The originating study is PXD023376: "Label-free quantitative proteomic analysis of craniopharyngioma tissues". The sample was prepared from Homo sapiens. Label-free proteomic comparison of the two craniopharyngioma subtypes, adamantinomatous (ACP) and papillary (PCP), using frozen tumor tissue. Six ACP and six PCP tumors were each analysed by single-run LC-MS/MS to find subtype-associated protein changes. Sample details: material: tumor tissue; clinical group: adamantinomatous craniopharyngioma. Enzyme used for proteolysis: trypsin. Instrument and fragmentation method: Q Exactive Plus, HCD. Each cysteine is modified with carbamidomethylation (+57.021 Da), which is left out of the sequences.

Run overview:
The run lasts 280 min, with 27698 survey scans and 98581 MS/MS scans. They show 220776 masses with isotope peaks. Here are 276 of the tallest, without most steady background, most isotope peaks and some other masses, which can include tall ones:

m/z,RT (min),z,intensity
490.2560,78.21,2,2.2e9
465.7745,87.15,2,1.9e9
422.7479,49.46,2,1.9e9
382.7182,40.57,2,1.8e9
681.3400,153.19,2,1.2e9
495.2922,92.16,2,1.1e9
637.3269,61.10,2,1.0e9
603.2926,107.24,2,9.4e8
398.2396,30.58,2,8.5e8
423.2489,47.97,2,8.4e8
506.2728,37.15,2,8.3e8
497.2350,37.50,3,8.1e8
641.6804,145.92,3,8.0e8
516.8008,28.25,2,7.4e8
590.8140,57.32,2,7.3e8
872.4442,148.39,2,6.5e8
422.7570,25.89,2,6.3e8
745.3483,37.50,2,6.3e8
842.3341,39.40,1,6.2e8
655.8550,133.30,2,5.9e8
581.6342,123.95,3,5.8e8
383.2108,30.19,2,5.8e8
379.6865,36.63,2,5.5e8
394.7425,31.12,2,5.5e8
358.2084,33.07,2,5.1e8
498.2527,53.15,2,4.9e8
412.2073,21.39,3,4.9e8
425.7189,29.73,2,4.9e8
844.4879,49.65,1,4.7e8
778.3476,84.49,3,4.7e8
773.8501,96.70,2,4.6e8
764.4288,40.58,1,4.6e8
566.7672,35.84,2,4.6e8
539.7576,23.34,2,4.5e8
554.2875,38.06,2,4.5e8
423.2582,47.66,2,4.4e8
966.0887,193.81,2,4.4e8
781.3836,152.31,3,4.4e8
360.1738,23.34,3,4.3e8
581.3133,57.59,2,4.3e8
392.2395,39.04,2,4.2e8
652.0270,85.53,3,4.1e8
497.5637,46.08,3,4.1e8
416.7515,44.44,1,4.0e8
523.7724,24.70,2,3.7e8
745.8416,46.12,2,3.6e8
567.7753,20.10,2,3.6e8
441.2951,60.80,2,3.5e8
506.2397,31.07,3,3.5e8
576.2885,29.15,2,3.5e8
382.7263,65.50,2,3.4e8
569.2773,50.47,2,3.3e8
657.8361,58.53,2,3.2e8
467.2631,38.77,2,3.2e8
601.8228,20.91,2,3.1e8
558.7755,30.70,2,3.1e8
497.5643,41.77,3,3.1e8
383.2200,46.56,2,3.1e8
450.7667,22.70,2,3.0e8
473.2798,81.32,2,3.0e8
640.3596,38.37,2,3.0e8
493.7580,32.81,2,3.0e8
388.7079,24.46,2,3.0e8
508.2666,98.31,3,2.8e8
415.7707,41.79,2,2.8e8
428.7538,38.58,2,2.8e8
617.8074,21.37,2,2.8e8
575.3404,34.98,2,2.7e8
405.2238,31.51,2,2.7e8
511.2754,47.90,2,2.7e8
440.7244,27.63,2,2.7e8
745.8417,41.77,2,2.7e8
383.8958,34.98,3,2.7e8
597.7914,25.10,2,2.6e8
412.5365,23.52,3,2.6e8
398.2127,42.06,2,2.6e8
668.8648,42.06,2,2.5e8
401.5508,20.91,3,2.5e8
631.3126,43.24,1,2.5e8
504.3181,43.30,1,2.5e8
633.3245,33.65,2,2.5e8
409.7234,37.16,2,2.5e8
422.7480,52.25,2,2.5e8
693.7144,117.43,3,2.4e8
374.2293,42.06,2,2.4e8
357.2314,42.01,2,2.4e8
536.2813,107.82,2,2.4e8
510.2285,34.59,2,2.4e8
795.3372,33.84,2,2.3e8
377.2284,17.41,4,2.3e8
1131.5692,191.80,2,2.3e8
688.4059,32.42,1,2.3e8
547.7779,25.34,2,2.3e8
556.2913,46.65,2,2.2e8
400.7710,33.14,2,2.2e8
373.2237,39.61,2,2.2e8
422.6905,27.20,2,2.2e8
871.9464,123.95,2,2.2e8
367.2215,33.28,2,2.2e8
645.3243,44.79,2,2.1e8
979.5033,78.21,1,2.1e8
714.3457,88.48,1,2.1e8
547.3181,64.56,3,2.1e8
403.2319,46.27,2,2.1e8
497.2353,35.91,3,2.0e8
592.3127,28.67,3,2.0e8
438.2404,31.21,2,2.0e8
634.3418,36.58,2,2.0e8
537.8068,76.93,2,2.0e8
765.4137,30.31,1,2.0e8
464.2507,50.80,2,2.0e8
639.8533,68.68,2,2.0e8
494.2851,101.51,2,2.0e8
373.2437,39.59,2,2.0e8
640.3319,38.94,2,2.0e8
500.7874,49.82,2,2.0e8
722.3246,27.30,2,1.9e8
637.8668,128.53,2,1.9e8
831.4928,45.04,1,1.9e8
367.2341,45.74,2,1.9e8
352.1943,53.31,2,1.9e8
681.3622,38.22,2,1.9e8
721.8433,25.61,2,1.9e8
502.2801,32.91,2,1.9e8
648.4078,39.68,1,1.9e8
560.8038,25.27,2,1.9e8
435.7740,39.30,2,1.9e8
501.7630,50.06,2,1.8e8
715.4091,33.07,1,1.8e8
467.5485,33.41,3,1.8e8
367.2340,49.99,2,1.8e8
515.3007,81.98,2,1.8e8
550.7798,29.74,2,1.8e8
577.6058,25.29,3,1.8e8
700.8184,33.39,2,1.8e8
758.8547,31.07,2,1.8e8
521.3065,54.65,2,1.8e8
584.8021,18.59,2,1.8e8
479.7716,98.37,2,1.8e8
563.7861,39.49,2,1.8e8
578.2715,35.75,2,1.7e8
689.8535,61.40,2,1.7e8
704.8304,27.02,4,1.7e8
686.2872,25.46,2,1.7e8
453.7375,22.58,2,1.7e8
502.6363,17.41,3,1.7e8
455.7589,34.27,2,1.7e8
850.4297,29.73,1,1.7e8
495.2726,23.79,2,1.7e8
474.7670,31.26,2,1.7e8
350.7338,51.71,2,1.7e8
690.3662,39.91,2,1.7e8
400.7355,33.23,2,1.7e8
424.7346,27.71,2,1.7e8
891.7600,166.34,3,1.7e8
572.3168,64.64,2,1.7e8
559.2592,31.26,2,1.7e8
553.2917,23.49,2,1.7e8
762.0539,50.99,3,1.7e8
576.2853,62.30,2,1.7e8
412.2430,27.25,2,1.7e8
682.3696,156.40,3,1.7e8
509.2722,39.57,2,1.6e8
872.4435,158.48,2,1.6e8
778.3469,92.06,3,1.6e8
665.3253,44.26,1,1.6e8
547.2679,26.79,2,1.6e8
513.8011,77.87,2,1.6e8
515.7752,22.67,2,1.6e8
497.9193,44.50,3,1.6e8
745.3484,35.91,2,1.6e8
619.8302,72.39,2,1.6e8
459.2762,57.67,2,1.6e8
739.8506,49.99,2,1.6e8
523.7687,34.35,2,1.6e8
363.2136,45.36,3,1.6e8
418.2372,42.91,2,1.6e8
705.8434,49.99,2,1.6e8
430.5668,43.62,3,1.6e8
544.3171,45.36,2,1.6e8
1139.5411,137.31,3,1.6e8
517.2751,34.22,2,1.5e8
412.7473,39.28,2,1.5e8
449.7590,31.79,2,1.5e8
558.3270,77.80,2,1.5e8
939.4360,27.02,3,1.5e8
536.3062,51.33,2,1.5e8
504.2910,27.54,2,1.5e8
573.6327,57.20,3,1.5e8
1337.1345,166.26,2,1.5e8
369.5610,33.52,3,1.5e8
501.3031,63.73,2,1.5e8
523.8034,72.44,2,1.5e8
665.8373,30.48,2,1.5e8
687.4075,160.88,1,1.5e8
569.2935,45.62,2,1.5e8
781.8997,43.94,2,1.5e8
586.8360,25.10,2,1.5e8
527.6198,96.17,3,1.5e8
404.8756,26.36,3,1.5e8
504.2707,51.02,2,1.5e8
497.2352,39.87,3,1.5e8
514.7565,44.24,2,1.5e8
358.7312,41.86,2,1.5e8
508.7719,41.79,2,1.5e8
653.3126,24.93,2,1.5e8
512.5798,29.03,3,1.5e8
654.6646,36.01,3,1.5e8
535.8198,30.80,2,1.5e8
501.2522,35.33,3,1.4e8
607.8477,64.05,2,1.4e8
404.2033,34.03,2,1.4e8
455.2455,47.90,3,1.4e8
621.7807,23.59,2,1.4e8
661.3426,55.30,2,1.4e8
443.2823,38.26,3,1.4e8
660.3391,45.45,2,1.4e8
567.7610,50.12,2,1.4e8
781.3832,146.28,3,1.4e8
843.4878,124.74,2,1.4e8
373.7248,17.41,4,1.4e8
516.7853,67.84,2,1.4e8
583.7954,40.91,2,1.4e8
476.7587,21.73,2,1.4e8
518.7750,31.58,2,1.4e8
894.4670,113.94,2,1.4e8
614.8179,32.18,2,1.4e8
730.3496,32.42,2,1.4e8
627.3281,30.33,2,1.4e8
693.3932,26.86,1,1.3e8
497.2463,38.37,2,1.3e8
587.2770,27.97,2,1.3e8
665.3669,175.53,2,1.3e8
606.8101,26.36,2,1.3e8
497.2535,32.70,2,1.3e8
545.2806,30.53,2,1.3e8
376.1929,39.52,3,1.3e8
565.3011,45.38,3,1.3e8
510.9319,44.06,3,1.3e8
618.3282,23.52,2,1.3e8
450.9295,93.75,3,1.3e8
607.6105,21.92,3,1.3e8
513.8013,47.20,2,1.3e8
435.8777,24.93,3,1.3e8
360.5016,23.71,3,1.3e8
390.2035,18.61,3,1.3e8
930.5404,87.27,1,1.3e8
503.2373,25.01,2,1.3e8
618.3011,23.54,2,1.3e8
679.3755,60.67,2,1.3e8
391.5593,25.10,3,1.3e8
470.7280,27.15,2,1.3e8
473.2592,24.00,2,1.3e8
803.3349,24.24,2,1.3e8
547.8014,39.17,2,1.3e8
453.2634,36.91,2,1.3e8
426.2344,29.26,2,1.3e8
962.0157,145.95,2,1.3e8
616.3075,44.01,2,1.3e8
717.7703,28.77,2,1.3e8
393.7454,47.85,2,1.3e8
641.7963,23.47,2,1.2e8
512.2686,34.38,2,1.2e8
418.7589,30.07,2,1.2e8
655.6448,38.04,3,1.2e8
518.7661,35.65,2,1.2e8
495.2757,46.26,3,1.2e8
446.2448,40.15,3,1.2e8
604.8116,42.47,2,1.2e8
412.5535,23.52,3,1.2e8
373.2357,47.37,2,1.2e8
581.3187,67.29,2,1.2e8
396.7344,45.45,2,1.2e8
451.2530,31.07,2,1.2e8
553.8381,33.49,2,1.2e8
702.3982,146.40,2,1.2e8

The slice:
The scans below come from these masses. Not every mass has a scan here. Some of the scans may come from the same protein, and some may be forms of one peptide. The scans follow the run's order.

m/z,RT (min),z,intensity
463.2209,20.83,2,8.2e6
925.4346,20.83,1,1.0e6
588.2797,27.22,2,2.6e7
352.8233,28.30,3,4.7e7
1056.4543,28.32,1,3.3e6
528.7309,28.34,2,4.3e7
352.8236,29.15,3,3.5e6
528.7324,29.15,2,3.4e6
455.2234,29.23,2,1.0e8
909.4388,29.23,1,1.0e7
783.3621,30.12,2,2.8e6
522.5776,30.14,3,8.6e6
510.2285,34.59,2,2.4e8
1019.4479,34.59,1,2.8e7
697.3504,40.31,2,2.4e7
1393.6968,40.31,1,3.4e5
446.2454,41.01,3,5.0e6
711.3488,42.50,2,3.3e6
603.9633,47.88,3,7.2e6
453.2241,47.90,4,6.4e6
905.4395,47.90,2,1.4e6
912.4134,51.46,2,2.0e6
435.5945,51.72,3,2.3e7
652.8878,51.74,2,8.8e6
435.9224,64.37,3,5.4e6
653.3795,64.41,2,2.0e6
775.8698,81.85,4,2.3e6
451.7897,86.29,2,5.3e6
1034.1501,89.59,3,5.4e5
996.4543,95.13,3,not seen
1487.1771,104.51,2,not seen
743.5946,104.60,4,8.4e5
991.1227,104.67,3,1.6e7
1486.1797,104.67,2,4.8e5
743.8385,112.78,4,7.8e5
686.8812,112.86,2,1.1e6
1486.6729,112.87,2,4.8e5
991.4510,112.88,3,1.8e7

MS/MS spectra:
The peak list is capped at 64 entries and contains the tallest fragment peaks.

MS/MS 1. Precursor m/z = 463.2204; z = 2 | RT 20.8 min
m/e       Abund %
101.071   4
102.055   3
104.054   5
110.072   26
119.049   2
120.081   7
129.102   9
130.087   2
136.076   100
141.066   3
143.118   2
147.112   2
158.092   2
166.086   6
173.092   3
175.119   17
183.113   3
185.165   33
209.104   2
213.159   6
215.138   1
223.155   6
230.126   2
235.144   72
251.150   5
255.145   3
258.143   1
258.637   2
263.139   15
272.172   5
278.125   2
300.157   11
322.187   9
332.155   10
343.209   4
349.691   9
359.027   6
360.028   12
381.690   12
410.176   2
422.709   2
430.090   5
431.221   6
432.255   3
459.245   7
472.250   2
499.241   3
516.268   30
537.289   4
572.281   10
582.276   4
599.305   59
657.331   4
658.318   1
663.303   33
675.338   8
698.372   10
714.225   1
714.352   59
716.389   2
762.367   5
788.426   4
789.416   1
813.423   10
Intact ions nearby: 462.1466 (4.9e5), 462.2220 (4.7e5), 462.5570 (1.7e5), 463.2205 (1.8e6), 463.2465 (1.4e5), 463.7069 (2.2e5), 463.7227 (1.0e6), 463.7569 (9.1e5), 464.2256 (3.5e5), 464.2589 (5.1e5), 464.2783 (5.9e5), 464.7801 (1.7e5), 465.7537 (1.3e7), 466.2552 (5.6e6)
Peptide: YVM(ox)GHFR, 99%
Protein: Pro-opiomelanocortin (POMC, P01189)
Assignments: 104.05: Imm-M; 110.07: Imm-H; 120.08: Imm-F; 136.08: Imm-Y; 158.09: y1-NH3; 175.12: y1; 235.14: a2; 258.64: y4 2+; 263.14: b2; 300.16: y5-CH4SO 2+; 322.19: y2; 332.16: y5 2+; 349.69: y6-CH4SO 2+; 381.69: y6 2+; 410.18: b3; 431.22: precursor-CH4SO 2+; 459.25: y3; 499.24: y4-NH3; 516.27: y4; 599.31: y5-CH4SO; 663.30: y5; 698.37: y6-CH4SO; 762.37: y6

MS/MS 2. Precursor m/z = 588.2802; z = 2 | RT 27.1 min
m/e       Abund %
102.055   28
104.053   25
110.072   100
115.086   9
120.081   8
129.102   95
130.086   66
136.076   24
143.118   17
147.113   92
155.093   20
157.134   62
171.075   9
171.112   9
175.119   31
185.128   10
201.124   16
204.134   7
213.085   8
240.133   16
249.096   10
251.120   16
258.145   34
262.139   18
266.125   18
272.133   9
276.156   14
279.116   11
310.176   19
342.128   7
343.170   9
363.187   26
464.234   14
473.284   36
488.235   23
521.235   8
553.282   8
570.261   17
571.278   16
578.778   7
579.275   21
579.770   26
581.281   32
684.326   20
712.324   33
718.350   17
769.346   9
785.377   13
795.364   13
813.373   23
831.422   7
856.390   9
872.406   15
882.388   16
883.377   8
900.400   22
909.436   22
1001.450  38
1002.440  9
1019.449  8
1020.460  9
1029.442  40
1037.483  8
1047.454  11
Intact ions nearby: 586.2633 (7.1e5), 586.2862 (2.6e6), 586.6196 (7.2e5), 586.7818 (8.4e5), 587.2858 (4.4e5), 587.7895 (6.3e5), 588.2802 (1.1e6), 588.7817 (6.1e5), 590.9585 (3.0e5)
Peptide: RYGGFMTSEK, 99%
Protein: Pro-opiomelanocortin (POMC, P01189)
Assignments: 102.06: Imm-E; 104.05: Imm-M; 120.08: Imm-F; 129.10: y1-H2O; 130.09: y1-NH3; 136.08: Imm-Y; 147.11: y1; 251.12: internal FM-CO; 258.15: y2-H2O; 276.16: y2; 279.12: internal FM; 363.19: y3; 464.23: y4; 579.28: precursor-H2O 2+; 579.77: precursor-NH3 2+; 581.28: b5; 684.33: a6; 712.32: b6; 785.38: a7; 795.36: b7-H2O; 813.37: b7; 856.39: y8; 872.41: a8; 882.39: b8-H2O; 883.38: b8-NH3; 900.40: b8; 1001.45: y9-H2O; 1019.45: y9; 1020.46: y9 M+1; 1029.44: b9

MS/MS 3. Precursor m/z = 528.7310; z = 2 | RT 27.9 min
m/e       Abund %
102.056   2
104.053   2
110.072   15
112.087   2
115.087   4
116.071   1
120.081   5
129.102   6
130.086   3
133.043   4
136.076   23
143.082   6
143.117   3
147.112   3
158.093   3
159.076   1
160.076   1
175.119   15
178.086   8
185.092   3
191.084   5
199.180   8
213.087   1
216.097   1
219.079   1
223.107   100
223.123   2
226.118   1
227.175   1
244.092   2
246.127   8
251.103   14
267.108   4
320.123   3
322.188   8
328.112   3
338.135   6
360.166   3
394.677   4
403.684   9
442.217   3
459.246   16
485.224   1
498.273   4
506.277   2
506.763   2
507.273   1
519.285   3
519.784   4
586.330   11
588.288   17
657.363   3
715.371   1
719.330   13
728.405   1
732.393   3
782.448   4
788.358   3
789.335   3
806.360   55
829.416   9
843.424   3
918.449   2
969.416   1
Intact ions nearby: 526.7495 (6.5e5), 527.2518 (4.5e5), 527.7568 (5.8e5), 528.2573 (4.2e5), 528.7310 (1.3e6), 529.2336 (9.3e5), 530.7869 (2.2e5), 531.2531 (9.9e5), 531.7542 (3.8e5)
Peptide: SYSMEHFR, 99%
Protein: Pro-opiomelanocortin (POMC, P01189)
Assignments: 102.06: Imm-E; 104.05: Imm-M; 110.07: Imm-H; 112.09: Imm-R-NH3; 120.08: Imm-F; 136.08: Imm-Y; 158.09: y1-NH3; 175.12: y1; 191.08: internal SM-CO; 219.08: internal SM; 223.11: a2; 251.10: b2; 267.11: internal EH; 320.12: b3-H2O; 322.19: y2; 338.14: b3; 360.17: y5 2+; 394.68: y6-H2O 2+; 403.68: y6 2+; 442.22: y3-NH3; 459.25: y3; 588.29: y4; 719.33: y5; 788.36: y6-H2O; 789.34: y6-NH3; 806.36: y6; 969.42: y7

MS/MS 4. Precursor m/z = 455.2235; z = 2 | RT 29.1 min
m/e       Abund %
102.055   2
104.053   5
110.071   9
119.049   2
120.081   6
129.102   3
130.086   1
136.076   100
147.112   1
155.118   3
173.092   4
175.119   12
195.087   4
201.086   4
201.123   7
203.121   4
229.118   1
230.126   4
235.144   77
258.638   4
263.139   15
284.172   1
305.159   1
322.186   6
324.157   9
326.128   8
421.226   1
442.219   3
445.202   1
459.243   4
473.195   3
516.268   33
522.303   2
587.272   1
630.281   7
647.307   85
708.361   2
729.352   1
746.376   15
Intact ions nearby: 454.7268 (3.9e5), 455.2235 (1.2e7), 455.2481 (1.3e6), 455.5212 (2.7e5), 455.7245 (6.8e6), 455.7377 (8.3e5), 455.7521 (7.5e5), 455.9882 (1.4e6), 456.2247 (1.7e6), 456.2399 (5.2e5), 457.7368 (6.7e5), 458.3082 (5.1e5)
Against scan 1, this peptide measures about 15.99 Da lighter. Shared peaks include scan 1's b2, y1, y2, y3, y4 and y4 2+. Shifted by that mass, divided by the ion's charge: that scan's y5 to 647.31, y5 2+ to 324.16, y6 to 746.38.
Peptide: YVMGHFR, 99%
Protein: Pro-opiomelanocortin (POMC, P01189)
Assignments: 104.05: Imm-M; 110.07: Imm-H; 120.08: Imm-F; 136.08: Imm-Y; 175.12: y1; 195.09: internal GH; 235.14: a2; 258.64: y4 2+; 263.14: b2; 305.16: y2-NH3; 322.19: y2; 324.16: y5 2+; 326.13: internal MGH; 442.22: y3-NH3; 459.24: y3; 473.20: internal MGHF; 516.27: y4; 630.28: y5-NH3; 647.31: y5; 729.35: y6-NH3; 746.38: y6

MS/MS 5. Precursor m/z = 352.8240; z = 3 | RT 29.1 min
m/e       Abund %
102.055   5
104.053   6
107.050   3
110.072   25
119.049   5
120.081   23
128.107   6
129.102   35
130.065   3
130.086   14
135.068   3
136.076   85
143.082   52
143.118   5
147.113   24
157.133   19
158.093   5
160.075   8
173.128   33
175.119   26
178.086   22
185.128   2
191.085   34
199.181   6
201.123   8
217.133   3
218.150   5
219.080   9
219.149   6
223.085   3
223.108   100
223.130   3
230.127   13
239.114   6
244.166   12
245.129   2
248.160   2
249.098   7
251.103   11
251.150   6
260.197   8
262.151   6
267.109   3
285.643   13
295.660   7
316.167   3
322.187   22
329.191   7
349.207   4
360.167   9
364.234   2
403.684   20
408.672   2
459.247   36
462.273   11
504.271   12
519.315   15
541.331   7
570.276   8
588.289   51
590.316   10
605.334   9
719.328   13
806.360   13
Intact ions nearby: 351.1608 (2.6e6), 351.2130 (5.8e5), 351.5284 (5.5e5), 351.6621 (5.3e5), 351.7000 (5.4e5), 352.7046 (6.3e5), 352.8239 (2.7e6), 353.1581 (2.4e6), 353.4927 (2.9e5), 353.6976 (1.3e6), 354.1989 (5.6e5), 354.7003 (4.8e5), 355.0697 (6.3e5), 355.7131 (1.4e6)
Same neutral mass as scan 3, at another charge. The peaks in common include scan 3's y1, y2, y3, y4, y5, y5 2+, y6 and y6 2+.
Peptide: SYSMEHFR, 99%
Protein: Pro-opiomelanocortin (POMC, P01189)
Assignments: 102.06: Imm-E; 104.05: Imm-M; 110.07: Imm-H; 120.08: Imm-F; 136.08: Imm-Y; 158.09: y1-NH3; 175.12: y1; 191.09: internal SM-CO; 219.08: internal SM; 223.11: a2; 230.13: y3 2+; 239.11: internal EH-CO; 249.10: internal EH-H2O; 251.10: b2; 267.11: internal EH; 285.64: y4-H2O 2+; 322.19: y2; 360.17: y5 2+; 403.68: y6 2+; 459.25: y3; 570.28: y4-H2O; 588.29: y4; 719.33: y5; 806.36: y6

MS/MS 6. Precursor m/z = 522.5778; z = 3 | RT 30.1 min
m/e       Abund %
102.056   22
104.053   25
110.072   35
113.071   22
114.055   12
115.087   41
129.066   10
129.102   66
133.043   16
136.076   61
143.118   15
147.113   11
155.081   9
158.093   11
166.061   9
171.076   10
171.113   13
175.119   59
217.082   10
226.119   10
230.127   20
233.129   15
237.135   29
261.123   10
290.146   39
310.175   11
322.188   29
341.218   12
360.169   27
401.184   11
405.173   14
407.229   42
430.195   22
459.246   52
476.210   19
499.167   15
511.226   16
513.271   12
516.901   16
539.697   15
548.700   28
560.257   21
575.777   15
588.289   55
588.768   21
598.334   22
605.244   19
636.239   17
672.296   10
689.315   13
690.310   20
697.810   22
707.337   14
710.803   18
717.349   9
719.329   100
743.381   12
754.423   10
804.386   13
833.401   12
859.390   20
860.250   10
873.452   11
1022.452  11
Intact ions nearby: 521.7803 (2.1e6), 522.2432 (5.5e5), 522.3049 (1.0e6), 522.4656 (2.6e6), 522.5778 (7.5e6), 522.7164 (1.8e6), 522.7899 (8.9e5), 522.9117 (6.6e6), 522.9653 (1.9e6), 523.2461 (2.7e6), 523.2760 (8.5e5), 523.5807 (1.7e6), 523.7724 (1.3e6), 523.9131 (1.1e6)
Peptide: KDEGPYRMEHFR as its M+1 isotope, 90%
Protein: Pro-opiomelanocortin (POMC, P01189)
Assignments: 102.06: Imm-E; 104.05: Imm-M; 110.07: Imm-H; 114.06: b2-NH3 2+; 136.08: Imm-Y; 158.09: y1-NH3; 175.12: y1; 226.12: b2-H2O; 230.13: y3 2+; 322.19: y2; 360.17: y5 2+; 430.20: b4; 459.25: y3; 588.29: y4; 672.30: b6-H2O; 690.31: b6; 719.33: y5

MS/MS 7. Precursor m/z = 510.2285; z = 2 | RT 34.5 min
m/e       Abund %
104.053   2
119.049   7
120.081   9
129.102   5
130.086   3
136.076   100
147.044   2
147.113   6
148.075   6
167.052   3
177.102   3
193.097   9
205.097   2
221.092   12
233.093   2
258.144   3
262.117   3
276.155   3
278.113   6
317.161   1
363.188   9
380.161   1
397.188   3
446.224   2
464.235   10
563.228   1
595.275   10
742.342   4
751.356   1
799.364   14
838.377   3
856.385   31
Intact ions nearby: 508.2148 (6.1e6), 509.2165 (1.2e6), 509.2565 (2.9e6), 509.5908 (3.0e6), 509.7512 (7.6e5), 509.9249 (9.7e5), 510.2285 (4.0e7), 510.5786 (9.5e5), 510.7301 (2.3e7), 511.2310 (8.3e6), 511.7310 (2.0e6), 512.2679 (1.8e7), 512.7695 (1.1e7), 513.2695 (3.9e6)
Against scan 2, the neutral mass is about 156.10 Da lighter. The peaks in common include that scan's y1, y2, y3, y4 and y8.
Peptide: YGGFMTSEK, 99%
Protein: Pro-opiomelanocortin (POMC, P01189)
Assignments: 104.05: Imm-M; 120.08: Imm-F; 129.10: y1-H2O; 130.09: y1-NH3; 136.08: Imm-Y; 147.11: y1; 177.10: internal GF-CO; 193.10: a2; 205.10: internal GF; 221.09: b2; 233.09: internal MT; 258.14: y2-H2O; 262.12: internal GGF; 276.16: y2; 278.11: b3; 363.19: y3; 380.16: internal FMT; 446.22: y4-H2O; 464.24: y4; 595.28: y5; 742.34: y6; 799.36: y7; 838.38: y8-H2O; 856.39: y8

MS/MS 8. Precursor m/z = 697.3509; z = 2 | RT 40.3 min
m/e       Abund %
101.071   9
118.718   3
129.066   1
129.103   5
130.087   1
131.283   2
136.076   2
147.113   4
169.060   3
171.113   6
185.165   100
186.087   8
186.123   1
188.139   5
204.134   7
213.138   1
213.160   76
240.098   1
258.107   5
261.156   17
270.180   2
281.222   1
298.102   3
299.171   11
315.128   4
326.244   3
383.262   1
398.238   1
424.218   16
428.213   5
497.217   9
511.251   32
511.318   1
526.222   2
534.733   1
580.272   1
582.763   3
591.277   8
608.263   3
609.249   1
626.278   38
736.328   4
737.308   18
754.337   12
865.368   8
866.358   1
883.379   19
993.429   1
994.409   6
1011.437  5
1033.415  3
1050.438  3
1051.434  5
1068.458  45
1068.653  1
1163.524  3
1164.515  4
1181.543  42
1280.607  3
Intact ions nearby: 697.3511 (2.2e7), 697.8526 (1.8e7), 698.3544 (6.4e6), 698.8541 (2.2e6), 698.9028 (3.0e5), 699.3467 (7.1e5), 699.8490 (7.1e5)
Peptide: IVLGQEQDSYGGK, 99%
Protein: Serum amyloid P-component (APCS, P02743)
Assignments: 101.07: Imm-Q; 129.10: y1-H2O; 130.09: y1-NH3; 136.08: Imm-Y; 147.11: y1; 171.11: internal LG; 185.17: a2; 186.09: internal GQ; 186.12: y2-H2O; 204.13: y2; 213.16: b2; 240.10: internal QE-H2O; 258.11: internal QE; 261.16: y3; 270.18: internal VLG; 299.17: internal LGQ; 315.13: internal GQE; 326.24: b3; 383.26: b4; 398.24: internal VLGQ; 424.22: y4; 428.21: internal LGQE; 497.22: y9-H2O 2+; 511.25: y5; 526.22: y10-NH3 2+; 534.73: y10 2+; 582.76: y11-NH3 2+; 591.28: y11 2+; 608.26: y6-H2O; 609.25: y6-NH3; 626.28: y6; 736.33: y7-H2O; 737.31: y7-NH3; 754.34: y7; 865.37: y8-H2O; 866.36: y8-NH3; 883.38: y8; 993.43: y9-H2O; 994.41: y9-NH3; 1011.44: y9; 1051.43: y10-NH3; 1068.46: y10; 1163.52: y11-H2O; 1164.52: y11-NH3; 1181.54: y11; 1280.61: y12

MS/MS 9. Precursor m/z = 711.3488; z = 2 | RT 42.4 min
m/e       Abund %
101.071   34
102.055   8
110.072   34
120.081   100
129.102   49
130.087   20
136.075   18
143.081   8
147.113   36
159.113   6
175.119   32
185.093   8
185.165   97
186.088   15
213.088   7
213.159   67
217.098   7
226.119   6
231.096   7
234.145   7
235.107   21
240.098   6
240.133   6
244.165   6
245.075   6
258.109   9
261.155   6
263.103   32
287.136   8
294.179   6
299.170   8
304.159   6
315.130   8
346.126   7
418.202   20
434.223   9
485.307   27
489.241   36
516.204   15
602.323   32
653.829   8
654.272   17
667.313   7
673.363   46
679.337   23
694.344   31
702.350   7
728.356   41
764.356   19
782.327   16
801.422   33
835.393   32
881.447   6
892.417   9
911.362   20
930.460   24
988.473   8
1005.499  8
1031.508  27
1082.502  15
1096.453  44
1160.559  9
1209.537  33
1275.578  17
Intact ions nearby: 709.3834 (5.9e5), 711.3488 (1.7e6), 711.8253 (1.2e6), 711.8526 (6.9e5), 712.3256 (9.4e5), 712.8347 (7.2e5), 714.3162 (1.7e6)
Compared with scan 8, the neutral mass is about 28.00 Da heavier. The peaks in common include scan 8's b2, y1 and y3. Shifted by that mass: scan 8's y6 to 654.27, y7 to 782.33, y10 to 1096.45, y11 to 1209.54.
Peptide: IVLGQEQDS(fo)YGGK, 85% or none of these, 15%
Protein: Serum amyloid P-component (APCS, P02743)
Assignments: 101.07: Imm-Q; 102.06: Imm-E; 129.10: y1-H2O; 130.09: y1-NH3; 136.08: Imm-Y; 147.11: y1; 185.17: a2; 213.16: b2; 261.16: y3; 299.17: internal LGQ; 315.13: internal GQE; 654.27: y6; 702.35: precursor-H2O 2+; 782.33: y7; 1096.45: y10; 1209.54: y11; 1275.58: b12

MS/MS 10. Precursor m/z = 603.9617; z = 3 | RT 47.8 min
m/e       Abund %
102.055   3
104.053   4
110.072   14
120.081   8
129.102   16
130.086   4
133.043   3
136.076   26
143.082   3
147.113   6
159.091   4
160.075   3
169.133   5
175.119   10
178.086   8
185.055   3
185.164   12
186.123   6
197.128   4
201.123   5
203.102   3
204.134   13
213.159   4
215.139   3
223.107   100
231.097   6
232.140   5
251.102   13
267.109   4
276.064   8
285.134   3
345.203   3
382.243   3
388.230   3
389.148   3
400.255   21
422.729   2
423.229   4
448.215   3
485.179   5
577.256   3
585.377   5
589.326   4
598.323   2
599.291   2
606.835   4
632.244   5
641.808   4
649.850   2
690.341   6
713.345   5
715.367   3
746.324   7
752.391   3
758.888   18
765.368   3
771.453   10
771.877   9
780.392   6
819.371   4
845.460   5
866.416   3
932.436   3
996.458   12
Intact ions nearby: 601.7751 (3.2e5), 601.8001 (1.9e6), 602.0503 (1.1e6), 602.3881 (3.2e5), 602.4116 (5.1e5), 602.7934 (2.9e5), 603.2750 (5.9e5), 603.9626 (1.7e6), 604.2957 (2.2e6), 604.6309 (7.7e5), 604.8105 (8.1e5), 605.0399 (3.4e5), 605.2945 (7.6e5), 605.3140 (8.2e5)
Against scan 5, the neutral mass is about 753.41 Da heavier. Recurring here: that scan's b2. Shifted by that mass, divided by the ion's charge: scan 5's y3 2+ to 606.84 (y10 2+ here), y6 2+ to 780.39 (y13 2+ here).
Peptide: SYSMEHFR(cit)WGKPVGK, 85% or none of these, 15%
Protein: Pro-opiomelanocortin (POMC, P01189)
Assignments: 102.06: Imm-E; 104.05: Imm-M; 110.07: Imm-H; 120.08: Imm-F; 129.10: y1-H2O; 130.09: y1-NH3; 136.08: Imm-Y; 147.11: y1; 159.09: Imm-W; 169.13: internal PV-CO; 186.12: y2-H2O; 197.13: internal PV; 204.13: y2; 223.11: a2; 251.10: b2; 267.11: internal EH; 285.13: internal HF; 382.24: y4-H2O; 400.26: y4; 485.18: internal SMEH; 585.38: y6; 598.32: y10-NH3 2+; 606.84: y10 2+; 771.45: y7; 771.88: y13-NH3 2+; 780.39: y13 2+

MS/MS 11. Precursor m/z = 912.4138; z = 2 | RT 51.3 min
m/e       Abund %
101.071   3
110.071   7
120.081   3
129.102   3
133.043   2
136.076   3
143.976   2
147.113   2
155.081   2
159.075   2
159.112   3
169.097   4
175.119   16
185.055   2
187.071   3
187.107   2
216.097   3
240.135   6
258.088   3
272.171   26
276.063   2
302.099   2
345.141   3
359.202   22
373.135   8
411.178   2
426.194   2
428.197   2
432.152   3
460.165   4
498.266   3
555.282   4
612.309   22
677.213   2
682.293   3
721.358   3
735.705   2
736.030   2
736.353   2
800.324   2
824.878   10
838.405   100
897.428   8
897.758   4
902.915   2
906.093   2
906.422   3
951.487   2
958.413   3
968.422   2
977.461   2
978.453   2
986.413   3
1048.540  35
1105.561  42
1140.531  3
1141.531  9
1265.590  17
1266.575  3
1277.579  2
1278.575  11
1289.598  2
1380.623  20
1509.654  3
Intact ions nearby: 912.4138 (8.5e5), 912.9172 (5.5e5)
Peptide: VSAGEDCGPLPEGGPEPR, 99%
Protein: Pro-opiomelanocortin (POMC, P01189)
Assignments: 133.04: Imm-C(cam); 155.08: internal GP; 159.08: internal SA; 159.11: a2; 169.10: b2-H2O; 175.12: y1; 187.07: internal GE; 187.11: b2; 216.10: internal SAG; 240.14: b3-H2O; 272.17: y2; 276.06: internal DC; 302.10: internal GED; 345.14: internal SAGE; 373.14: internal AGED; 426.19: b5-H2O; 428.20: internal CGPL; 498.27: y4; 555.28: y5; 612.31: y6; 682.29: y13-NH3 2+; 838.41: y8; 951.49: y9; 1048.54: y10; 1105.56: y11; 1265.59: y12; 1380.62: y13; 1509.65: y14

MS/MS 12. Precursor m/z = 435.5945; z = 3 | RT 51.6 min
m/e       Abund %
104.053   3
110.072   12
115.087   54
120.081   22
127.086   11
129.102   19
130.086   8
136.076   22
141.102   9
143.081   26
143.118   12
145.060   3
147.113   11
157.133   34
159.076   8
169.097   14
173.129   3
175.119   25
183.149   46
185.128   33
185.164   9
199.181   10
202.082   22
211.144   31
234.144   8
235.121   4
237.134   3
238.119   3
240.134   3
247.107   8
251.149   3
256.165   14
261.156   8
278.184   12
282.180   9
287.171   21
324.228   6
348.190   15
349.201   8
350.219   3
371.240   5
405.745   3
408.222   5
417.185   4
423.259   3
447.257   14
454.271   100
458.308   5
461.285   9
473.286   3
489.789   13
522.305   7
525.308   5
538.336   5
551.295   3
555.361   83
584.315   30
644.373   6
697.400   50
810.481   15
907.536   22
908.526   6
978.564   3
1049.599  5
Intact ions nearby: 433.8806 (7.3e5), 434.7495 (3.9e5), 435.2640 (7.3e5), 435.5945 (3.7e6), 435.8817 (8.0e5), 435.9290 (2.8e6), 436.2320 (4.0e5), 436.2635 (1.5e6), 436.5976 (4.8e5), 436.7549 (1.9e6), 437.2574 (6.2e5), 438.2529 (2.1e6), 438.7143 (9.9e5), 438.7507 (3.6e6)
Peptide: AAIAAPILHVNSK, 99%
Protein: Glutathione hydrolase 5 proenzyme (GGT5, P36269)
Assignments: 110.07: Imm-H; 115.09: a2; 129.10: y1-H2O; 130.09: y1-NH3; 141.10: internal AP-CO; 143.08: b2; 147.11: y1; 157.13: internal AI-CO; 169.10: internal AP; 183.15: internal PI-CO; 185.13: internal AI; 202.08: internal NS; 211.14: internal PI; 234.14: y2; 237.13: internal HV; 240.13: internal AAP; 251.15: internal LH; 256.17: b3; 282.18: internal API; 324.23: internal PIL; 348.19: y3; 349.20: y6 2+; 350.22: internal LHV; 405.75: y7 2+; 447.26: y4; 454.27: y8 2+; 461.29: internal PILH; 489.79: y9 2+; 525.31: y10 2+; 584.32: y5; 697.40: y6; 810.48: y7; 907.54: y8; 978.56: y9; 1049.60: y10

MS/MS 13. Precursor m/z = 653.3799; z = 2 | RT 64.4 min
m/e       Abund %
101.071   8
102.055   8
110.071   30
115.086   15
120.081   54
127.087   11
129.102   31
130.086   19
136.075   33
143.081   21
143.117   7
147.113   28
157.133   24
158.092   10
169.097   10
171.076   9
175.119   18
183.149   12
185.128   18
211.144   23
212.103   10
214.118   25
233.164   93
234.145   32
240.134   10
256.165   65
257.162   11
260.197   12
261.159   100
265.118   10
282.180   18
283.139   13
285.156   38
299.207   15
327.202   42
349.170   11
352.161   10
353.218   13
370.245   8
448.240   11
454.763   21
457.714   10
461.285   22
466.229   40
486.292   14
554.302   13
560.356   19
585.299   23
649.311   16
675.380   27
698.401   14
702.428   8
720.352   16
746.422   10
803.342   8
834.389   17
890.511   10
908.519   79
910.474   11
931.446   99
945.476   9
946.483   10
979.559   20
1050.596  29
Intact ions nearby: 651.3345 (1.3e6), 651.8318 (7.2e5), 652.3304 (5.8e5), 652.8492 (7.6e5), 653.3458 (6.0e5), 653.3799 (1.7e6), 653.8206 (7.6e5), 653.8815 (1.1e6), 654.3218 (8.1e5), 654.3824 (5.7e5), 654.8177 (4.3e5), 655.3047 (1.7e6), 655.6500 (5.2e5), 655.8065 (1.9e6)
Compared with scan 12, this peptide measures about 0.98 Da heavier. Recurring here: scan 12's b2, b3, y1 and y2. Moved by the same mass, divided by the ion's charge: scan 12's y3 to 349.17, y4 to 448.24, y5 to 585.30, y8 to 908.52, y8 2+ to 454.76.
Peptide: AAIAAPILHVN(deam)SK, 98%
Protein: Glutathione hydrolase 5 proenzyme (GGT5, P36269)
Assignments: 110.07: Imm-H; 115.09: a2; 129.10: y1-H2O; 130.09: y1-NH3; 143.08: b2; 147.11: y1; 234.15: y2; 240.13: internal AAP; 256.17: b3; 282.18: internal API; 299.21: a4; 327.20: b4; 349.17: y3; 352.16: internal HVN(deam); 353.22: internal IAAP; 448.24: y4; 454.76: y8 2+; 461.29: internal PILH; 560.36: internal PILHV; 585.30: y5; 675.38: internal PILHVN(deam); 890.51: y8-H2O; 908.52: y8; 979.56: y9; 1050.60: y10

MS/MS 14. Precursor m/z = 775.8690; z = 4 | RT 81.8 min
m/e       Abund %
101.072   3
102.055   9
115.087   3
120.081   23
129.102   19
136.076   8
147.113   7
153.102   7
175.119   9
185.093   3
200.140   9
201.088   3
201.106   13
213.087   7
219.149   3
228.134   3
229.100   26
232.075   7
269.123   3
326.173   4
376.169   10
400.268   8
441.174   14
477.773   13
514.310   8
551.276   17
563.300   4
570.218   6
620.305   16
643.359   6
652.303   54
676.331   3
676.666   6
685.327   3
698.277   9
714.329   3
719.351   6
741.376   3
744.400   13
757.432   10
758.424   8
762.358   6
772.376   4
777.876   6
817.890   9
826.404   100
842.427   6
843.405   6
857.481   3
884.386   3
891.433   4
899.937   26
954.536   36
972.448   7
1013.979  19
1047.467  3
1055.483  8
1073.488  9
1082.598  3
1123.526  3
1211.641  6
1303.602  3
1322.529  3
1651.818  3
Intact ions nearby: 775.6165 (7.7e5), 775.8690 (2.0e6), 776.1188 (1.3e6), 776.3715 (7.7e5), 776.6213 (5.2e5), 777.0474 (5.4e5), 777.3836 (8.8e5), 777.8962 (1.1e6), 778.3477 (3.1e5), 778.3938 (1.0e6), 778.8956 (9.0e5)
Peptide: ACKPDLSAETPMFPGNGDEQPLTENPRK as its M+1 isotope, 99%
Protein: Pro-opiomelanocortin (POMC, P01189)
Assignments: 101.07: Imm-Q; 102.06: Imm-E; 120.08: Imm-F; 129.10: y1-H2O; 147.11: y1; 185.09: internal PD-CO; 201.09: internal AE; 201.11: internal PM-CO; 213.09: internal PD; 229.10: internal PM; 232.08: b2; 269.12: internal PGN; 326.17: internal PDL; 376.17: internal PMF; 400.27: y3; 441.17: internal PGNGD; 477.77: y8 2+; 514.31: y4; 551.28: y15 3+; 570.22: internal PGNGDE; 643.36: y5; 676.33: y18 3+; 676.67: y18 3+ M+1; 685.33: b6; 744.40: y6; 772.38: b7; 777.88: y14 2+; 817.89: y15-NH3 2+; 826.40: y15 2+; 843.41: b8; 857.48: y7; 891.43: y16-NH3 2+; 899.94: y16 2+; 954.54: y8; 972.45: b9; 1013.98: y18 2+; 1055.48: b10-H2O; 1073.49: b10; 1082.60: y9; 1211.64: y10; 1651.82: y15

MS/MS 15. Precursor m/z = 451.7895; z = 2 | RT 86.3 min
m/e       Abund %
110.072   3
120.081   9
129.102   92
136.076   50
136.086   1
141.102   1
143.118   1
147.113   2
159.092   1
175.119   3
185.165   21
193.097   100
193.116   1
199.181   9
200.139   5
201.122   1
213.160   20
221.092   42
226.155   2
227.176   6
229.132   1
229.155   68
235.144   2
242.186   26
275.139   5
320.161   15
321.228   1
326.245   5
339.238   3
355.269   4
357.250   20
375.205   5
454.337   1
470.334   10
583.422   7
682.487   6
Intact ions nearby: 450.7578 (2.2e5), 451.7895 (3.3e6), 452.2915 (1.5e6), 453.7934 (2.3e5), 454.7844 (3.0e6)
Peptide: GYVIIKPL, 99%
Protein: Serum amyloid P-component (APCS, P02743)
Assignments: 136.08: Imm-Y; 185.17: internal VI-CO; 193.10: a2; 199.18: internal II-CO; 213.16: internal VI; 221.09: b2; 226.16: internal KP; 227.18: internal II; 229.16: y2; 242.19: internal IK; 320.16: b3; 326.25: internal VII; 339.24: y3-H2O; 355.27: internal IIK; 357.25: y3; 454.34: internal VIIK; 470.33: y4; 583.42: y5; 682.49: y6

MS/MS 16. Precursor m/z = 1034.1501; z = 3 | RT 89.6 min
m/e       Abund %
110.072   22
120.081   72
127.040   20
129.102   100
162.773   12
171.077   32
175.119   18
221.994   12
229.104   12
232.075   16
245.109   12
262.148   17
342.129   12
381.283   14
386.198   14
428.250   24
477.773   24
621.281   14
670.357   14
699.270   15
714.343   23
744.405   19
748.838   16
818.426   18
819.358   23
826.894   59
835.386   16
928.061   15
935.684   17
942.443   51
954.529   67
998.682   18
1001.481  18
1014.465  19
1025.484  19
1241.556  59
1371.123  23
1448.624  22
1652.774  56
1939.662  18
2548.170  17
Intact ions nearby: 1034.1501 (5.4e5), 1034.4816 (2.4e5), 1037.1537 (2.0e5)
Peptide: ACKPDLSAETPMFPGN(deam)GDEQPLTENPRK, 40% or ACKPDLSAETPMFPGNGDEQ(deam)PLTENPRK, 5% or none of these, 55%
Protein: Pro-opiomelanocortin (POMC, P01189), if the peptide is right
Assignments, taking the likeliest candidate: 120.08: Imm-F; 129.10: y1-H2O; 232.08: b2; 477.77: y8 2+; 744.41: y6; 826.89: y15 2+; 954.53: y8; 1014.47: y18 2+; 1371.12: y25 2+; 1448.62: b13; 1652.77: y15

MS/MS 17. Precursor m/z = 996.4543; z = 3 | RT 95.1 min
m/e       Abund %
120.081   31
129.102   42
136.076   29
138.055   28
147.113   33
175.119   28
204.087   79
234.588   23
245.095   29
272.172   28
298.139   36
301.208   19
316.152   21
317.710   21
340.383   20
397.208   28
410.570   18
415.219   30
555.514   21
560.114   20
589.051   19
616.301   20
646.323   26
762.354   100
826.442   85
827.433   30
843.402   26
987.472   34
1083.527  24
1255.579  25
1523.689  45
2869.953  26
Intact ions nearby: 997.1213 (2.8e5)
Peptide: ACKPDLSAETPM(ox)FPGNGDEQPLTENPR, 90%
Protein: Pro-opiomelanocortin (POMC, P01189)
Assignments: 120.08: Imm-F; 175.12: y1; 272.17: y2; 616.30: y5; 762.35: y14 2+; 826.44: y7; 843.40: b8; 1083.53: y9; 1255.58: y11; 1523.69: y14

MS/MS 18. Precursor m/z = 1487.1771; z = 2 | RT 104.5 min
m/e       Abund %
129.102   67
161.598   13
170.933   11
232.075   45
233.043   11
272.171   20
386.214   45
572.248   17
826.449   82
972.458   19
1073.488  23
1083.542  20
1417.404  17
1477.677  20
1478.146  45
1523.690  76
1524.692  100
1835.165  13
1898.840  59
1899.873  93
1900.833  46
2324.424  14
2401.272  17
Peptide: ACKPDLSAETPMFPGN(deam)GDEQPLTENPR as its M+1 isotope, 80% or ACKPDLSAETPMFPGNGDEQPLTENPR as its M+2 isotope, 10%
Protein: Pro-opiomelanocortin (POMC, P01189)
Assignments, taking the likeliest candidate: 232.08: b2; 272.17: y2; 386.21: y3; 572.25: b5; 826.45: y7; 972.46: b9; 1073.49: b10; 1083.54: y9; 1477.68: precursor-H2O 2+; 1478.15: precursor-NH3 2+; 1524.69: y14; 1899.87: y17

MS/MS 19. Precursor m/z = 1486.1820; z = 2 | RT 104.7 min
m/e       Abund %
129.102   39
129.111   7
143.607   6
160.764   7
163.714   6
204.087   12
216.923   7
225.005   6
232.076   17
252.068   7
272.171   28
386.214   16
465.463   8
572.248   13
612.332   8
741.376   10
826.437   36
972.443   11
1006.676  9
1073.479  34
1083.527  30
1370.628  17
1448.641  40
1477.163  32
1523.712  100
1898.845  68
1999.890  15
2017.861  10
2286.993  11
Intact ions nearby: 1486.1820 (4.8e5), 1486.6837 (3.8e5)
Compared with scan 17, the neutral mass is about 15.99 Da lighter. Recurring here: that scan's y2, y7, y9 and y14.
Peptide: ACKPDLSAETPMFPGNGDEQPLTENPR, 90%
Protein: Pro-opiomelanocortin (POMC, P01189)
Assignments: 232.08: b2; 272.17: y2; 386.21: y3; 572.25: b5; 826.44: y7; 972.44: b9; 1073.48: b10; 1083.53: y9; 1370.63: y25 2+; 1448.64: b13; 1477.16: precursor-H2O 2+; 1523.71: y14; 1898.85: y17; 1999.89: y18; 2017.86: b19; 2286.99: y21

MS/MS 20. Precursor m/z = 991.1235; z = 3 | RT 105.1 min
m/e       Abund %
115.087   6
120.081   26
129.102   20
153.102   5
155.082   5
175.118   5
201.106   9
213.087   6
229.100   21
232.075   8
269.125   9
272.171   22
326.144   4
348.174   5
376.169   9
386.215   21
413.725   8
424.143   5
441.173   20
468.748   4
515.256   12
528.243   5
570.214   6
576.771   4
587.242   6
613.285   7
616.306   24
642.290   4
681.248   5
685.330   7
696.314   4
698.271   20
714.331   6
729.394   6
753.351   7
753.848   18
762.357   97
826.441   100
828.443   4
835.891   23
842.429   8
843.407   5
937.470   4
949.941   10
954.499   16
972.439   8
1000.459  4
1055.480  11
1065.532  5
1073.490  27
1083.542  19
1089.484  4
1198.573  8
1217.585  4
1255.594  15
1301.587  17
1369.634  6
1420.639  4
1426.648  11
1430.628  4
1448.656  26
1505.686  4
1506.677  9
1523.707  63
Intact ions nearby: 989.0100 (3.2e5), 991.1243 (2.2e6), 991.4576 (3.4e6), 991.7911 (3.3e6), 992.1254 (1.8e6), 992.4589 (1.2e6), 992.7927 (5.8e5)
The same neutral mass as scan 19, in a different charge state and at about the same time. Recurring here: that scan's b9, b10, b13, y2, y3, y7, y9 and y14.
Peptide: ACKPDLSAETPMFPGNGDEQPLTENPR, 99%
Protein: Pro-opiomelanocortin (POMC, P01189)
Assignments: 120.08: Imm-F; 155.08: internal PG; 175.12: y1; 201.11: internal PM-CO; 213.09: internal PD; 229.10: internal PM; 232.08: b2; 269.13: internal PGN; 272.17: y2; 326.14: internal PGNG; 376.17: internal PMF; 386.22: y3; 413.73: y7 2+; 441.17: internal PGNGD; 468.75: y8-H2O 2+; 515.26: y4; 528.24: b10-H2O 2+; 570.21: internal PGNGDE; 576.77: b11-H2O 2+; 613.29: internal PDLSAE; 616.31: y5; 642.29: b12-H2O 2+; 685.33: b6; 729.39: y6; 753.35: y14-H2O 2+; 753.85: y14-NH3 2+; 762.36: y14 2+; 826.44: y7; 835.89: y15 2+; 843.41: b8; 937.47: y8-NH3; 949.94: y17 2+; 954.50: y8; 972.44: b9; 1000.46: y18 2+; 1055.48: b10-H2O; 1065.53: y9-H2O; 1073.49: b10; 1083.54: y9; 1198.57: y10; 1255.59: y11; 1301.59: b12; 1369.63: y12; 1426.65: y13; 1430.63: b13-H2O; 1448.66: b13; 1505.69: y14-H2O; 1506.68: y14-NH3; 1523.71: y14

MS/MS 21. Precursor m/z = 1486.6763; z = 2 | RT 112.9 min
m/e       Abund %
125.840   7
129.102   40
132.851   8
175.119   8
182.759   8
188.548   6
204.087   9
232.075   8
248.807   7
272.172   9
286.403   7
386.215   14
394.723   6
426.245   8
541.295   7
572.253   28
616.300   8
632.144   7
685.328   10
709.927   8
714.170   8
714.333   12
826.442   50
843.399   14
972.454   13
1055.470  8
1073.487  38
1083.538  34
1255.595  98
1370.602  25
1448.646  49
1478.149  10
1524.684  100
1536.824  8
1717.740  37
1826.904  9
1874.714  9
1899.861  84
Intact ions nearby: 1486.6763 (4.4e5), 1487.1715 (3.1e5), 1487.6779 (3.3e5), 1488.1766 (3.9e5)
Relative to scan 19, this peptide measures about 0.99 Da heavier. The peaks in common include scan 19's b5, b9, b10, b13, y2, y3, y7 and y9. Shifted by that mass: scan 19's y14 to 1524.68, y17 to 1899.86.
Peptide: ACKPDLSAETPMFPGN(deam)GDEQPLTENPR, 99%
Protein: Pro-opiomelanocortin (POMC, P01189)
Assignments: 175.12: y1; 232.08: b2; 272.17: y2; 386.22: y3; 572.25: b5; 616.30: y5; 685.33: b6; 714.33: y13 2+; 826.44: y7; 843.40: b8; 972.45: b9; 1055.47: b10-H2O; 1073.49: b10; 1083.54: y9; 1255.60: y11; 1370.60: y12; 1448.65: b13; 1478.15: precursor-NH3 2+; 1524.68: y14; 1717.74: b16; 1899.86: y17

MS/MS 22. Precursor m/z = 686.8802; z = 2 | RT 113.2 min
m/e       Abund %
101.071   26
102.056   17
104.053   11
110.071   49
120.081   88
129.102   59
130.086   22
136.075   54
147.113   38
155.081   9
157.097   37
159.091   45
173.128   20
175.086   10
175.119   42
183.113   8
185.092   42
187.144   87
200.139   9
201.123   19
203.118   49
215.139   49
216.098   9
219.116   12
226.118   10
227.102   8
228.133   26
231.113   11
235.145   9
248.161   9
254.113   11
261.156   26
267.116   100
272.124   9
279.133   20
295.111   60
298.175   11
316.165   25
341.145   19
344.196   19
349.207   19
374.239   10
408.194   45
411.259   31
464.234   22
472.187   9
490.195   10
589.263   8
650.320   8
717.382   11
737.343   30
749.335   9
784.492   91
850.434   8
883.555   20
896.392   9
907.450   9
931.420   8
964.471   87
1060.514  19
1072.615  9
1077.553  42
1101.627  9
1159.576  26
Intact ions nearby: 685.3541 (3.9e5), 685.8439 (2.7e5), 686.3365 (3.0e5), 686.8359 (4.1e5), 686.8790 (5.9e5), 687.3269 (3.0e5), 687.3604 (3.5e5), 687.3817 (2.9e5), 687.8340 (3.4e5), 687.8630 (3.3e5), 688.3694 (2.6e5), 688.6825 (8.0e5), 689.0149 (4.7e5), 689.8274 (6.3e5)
Peptide: SPSSMVPSILINK, 99%
Protein: Glutathione hydrolase 5 proenzyme (GGT5, P36269)
Assignments: 104.05: Imm-M; 129.10: y1-H2O; 130.09: y1-NH3; 147.11: y1; 157.10: a2; 185.09: b2; 254.11: b3-H2O; 261.16: y2; 272.12: b3; 298.18: internal PSI; 341.15: b4-H2O; 374.24: y3; 411.26: internal PSIL; 472.19: b5-H2O; 490.20: b5; 589.26: b6; 784.49: y7; 883.56: y8; 1101.63: y10

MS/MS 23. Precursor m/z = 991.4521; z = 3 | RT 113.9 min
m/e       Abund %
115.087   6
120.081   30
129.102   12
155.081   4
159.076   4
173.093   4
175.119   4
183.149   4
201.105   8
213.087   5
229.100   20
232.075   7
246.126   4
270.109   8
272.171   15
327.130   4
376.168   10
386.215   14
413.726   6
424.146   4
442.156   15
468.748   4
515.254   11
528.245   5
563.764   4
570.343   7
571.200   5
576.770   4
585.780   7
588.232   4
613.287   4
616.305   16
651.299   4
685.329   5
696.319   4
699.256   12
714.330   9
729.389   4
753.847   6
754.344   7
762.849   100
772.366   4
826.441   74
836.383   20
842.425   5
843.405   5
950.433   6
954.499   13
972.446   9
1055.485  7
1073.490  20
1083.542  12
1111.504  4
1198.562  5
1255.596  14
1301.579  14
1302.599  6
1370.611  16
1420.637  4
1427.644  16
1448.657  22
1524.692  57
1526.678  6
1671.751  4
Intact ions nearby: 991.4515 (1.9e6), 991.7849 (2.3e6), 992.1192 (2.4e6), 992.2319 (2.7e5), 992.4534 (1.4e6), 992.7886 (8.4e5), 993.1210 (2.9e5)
The same neutral mass as scan 21, at another charge. Shared peaks include scan 21's y3, y5, y7, y9, y11, y12, y13 2+ and y14.
Peptide: ACKPDLSAETPMFPGN(deam)GDEQPLTENPR, 98%
Protein: Pro-opiomelanocortin (POMC, P01189)
Assignments: 120.08: Imm-F; 155.08: internal PG; 159.08: internal SA; 175.12: y1; 201.11: internal PM-CO; 213.09: internal PD; 229.10: internal PM; 232.08: b2; 270.11: internal PGN(deam); 272.17: y2; 327.13: internal PGN(deam)G; 376.17: internal PMF; 386.22: y3; 413.73: y7 2+; 442.16: internal PGN(deam)GD; 468.75: y8-H2O 2+; 515.25: y4; 528.25: b10-H2O 2+; 571.20: internal PGN(deam)GDE; 576.77: b11-H2O 2+; 585.78: b11 2+; 613.29: internal PDLSAE; 616.31: y5; 651.30: b12 2+; 685.33: b6; 714.33: y13 2+; 729.39: y6; 753.85: y14-H2O 2+; 754.34: b7-H2O; 762.85: y14 2+; 772.37: b7; 826.44: y7; 836.38: y15 2+; 843.41: b8; 950.43: y17 2+; 954.50: y8; 972.45: b9; 1055.49: b10-H2O; 1073.49: b10; 1083.54: y9; 1198.56: y10; 1255.60: y11; 1301.58: b12; 1370.61: y12; 1427.64: y13; 1448.66: b13; 1524.69: y14; 1671.75: y15

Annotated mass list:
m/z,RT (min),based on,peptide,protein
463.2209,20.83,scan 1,YVM(ox)GHFR,POMC
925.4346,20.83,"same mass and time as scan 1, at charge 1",YVM(ox)GHFR,POMC
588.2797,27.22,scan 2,RYGGFMTSEK,POMC
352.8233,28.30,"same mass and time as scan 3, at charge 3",SYSMEHFR,POMC
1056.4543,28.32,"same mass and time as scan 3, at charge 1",SYSMEHFR,POMC
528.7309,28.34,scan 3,SYSMEHFR,POMC
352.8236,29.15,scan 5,SYSMEHFR,POMC
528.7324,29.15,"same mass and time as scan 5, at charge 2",SYSMEHFR,POMC
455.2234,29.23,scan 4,YVMGHFR,POMC
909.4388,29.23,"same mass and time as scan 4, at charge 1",YVMGHFR,POMC
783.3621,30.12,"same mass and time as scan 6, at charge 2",KDEGPYRMEHFR as its M+1 isotope,POMC
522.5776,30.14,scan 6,KDEGPYRMEHFR as its M+1 isotope,POMC
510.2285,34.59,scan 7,YGGFMTSEK,POMC
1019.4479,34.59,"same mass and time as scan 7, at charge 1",YGGFMTSEK,POMC
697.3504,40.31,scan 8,IVLGQEQDSYGGK,APCS
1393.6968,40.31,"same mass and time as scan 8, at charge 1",IVLGQEQDSYGGK,APCS
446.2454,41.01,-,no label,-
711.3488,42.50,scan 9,IVLGQEQDS(fo)YGGK,APCS
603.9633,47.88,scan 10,SYSMEHFR(cit)WGKPVGK,POMC
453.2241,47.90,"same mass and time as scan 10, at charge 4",SYSMEHFR(cit)WGKPVGK,POMC
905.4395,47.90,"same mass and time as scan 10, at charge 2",SYSMEHFR(cit)WGKPVGK,POMC
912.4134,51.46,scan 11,VSAGEDCGPLPEGGPEPR,POMC
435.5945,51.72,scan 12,AAIAAPILHVNSK,GGT5
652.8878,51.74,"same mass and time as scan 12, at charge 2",AAIAAPILHVNSK,GGT5
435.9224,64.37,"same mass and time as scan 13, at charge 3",AAIAAPILHVN(deam)SK,GGT5
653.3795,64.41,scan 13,AAIAAPILHVN(deam)SK,GGT5
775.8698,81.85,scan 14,ACKPDLSAETPMFPGNGDEQPLTENPRK as its M+1 isotope,POMC
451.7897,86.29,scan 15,GYVIIKPL,APCS
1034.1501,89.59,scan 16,ACKPDLSAETPMFPGN(deam)GDEQPLTENPRK (only a guess),"POMC, if the peptide is right"
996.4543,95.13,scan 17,ACKPDLSAETPM(ox)FPGNGDEQPLTENPR,POMC
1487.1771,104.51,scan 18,ACKPDLSAETPMFPGN(deam)GDEQPLTENPR as its M+1 isotope (uncertain),POMC
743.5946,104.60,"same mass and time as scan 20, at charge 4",ACKPDLSAETPMFPGNGDEQPLTENPR,POMC
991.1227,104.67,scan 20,ACKPDLSAETPMFPGNGDEQPLTENPR,POMC
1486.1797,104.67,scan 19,ACKPDLSAETPMFPGNGDEQPLTENPR,POMC
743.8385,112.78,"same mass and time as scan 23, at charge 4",ACKPDLSAETPMFPGN(deam)GDEQPLTENPR,POMC
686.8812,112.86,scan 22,SPSSMVPSILINK,GGT5
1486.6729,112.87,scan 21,ACKPDLSAETPMFPGN(deam)GDEQPLTENPR,POMC
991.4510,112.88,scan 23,ACKPDLSAETPMFPGN(deam)GDEQPLTENPR,POMC

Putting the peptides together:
- Scans 1, 2, 3, 4, 5, 6, 7, 10, 11, 14, 17, 18, 19, 20, 21 and 23: 9 peptides of Pro-opiomelanocortin (POMC, P01189). These scans cover residues 49-83, 107-124, 138-152, 216-227 and 236-245 of its 267 residues. Scan 16 may belong here too.
- Scans 8, 9 and 15: 2 peptides of Serum amyloid P-component (APCS, P02743). These scans cover residues 150-162 and 213-220 of its 223 residues.
- Scans 12, 13 and 22: 2 peptides of Glutathione hydrolase 5 proenzyme (GGT5, P36269). These scans cover residues 467-479 and 515-527 of its 586 residues.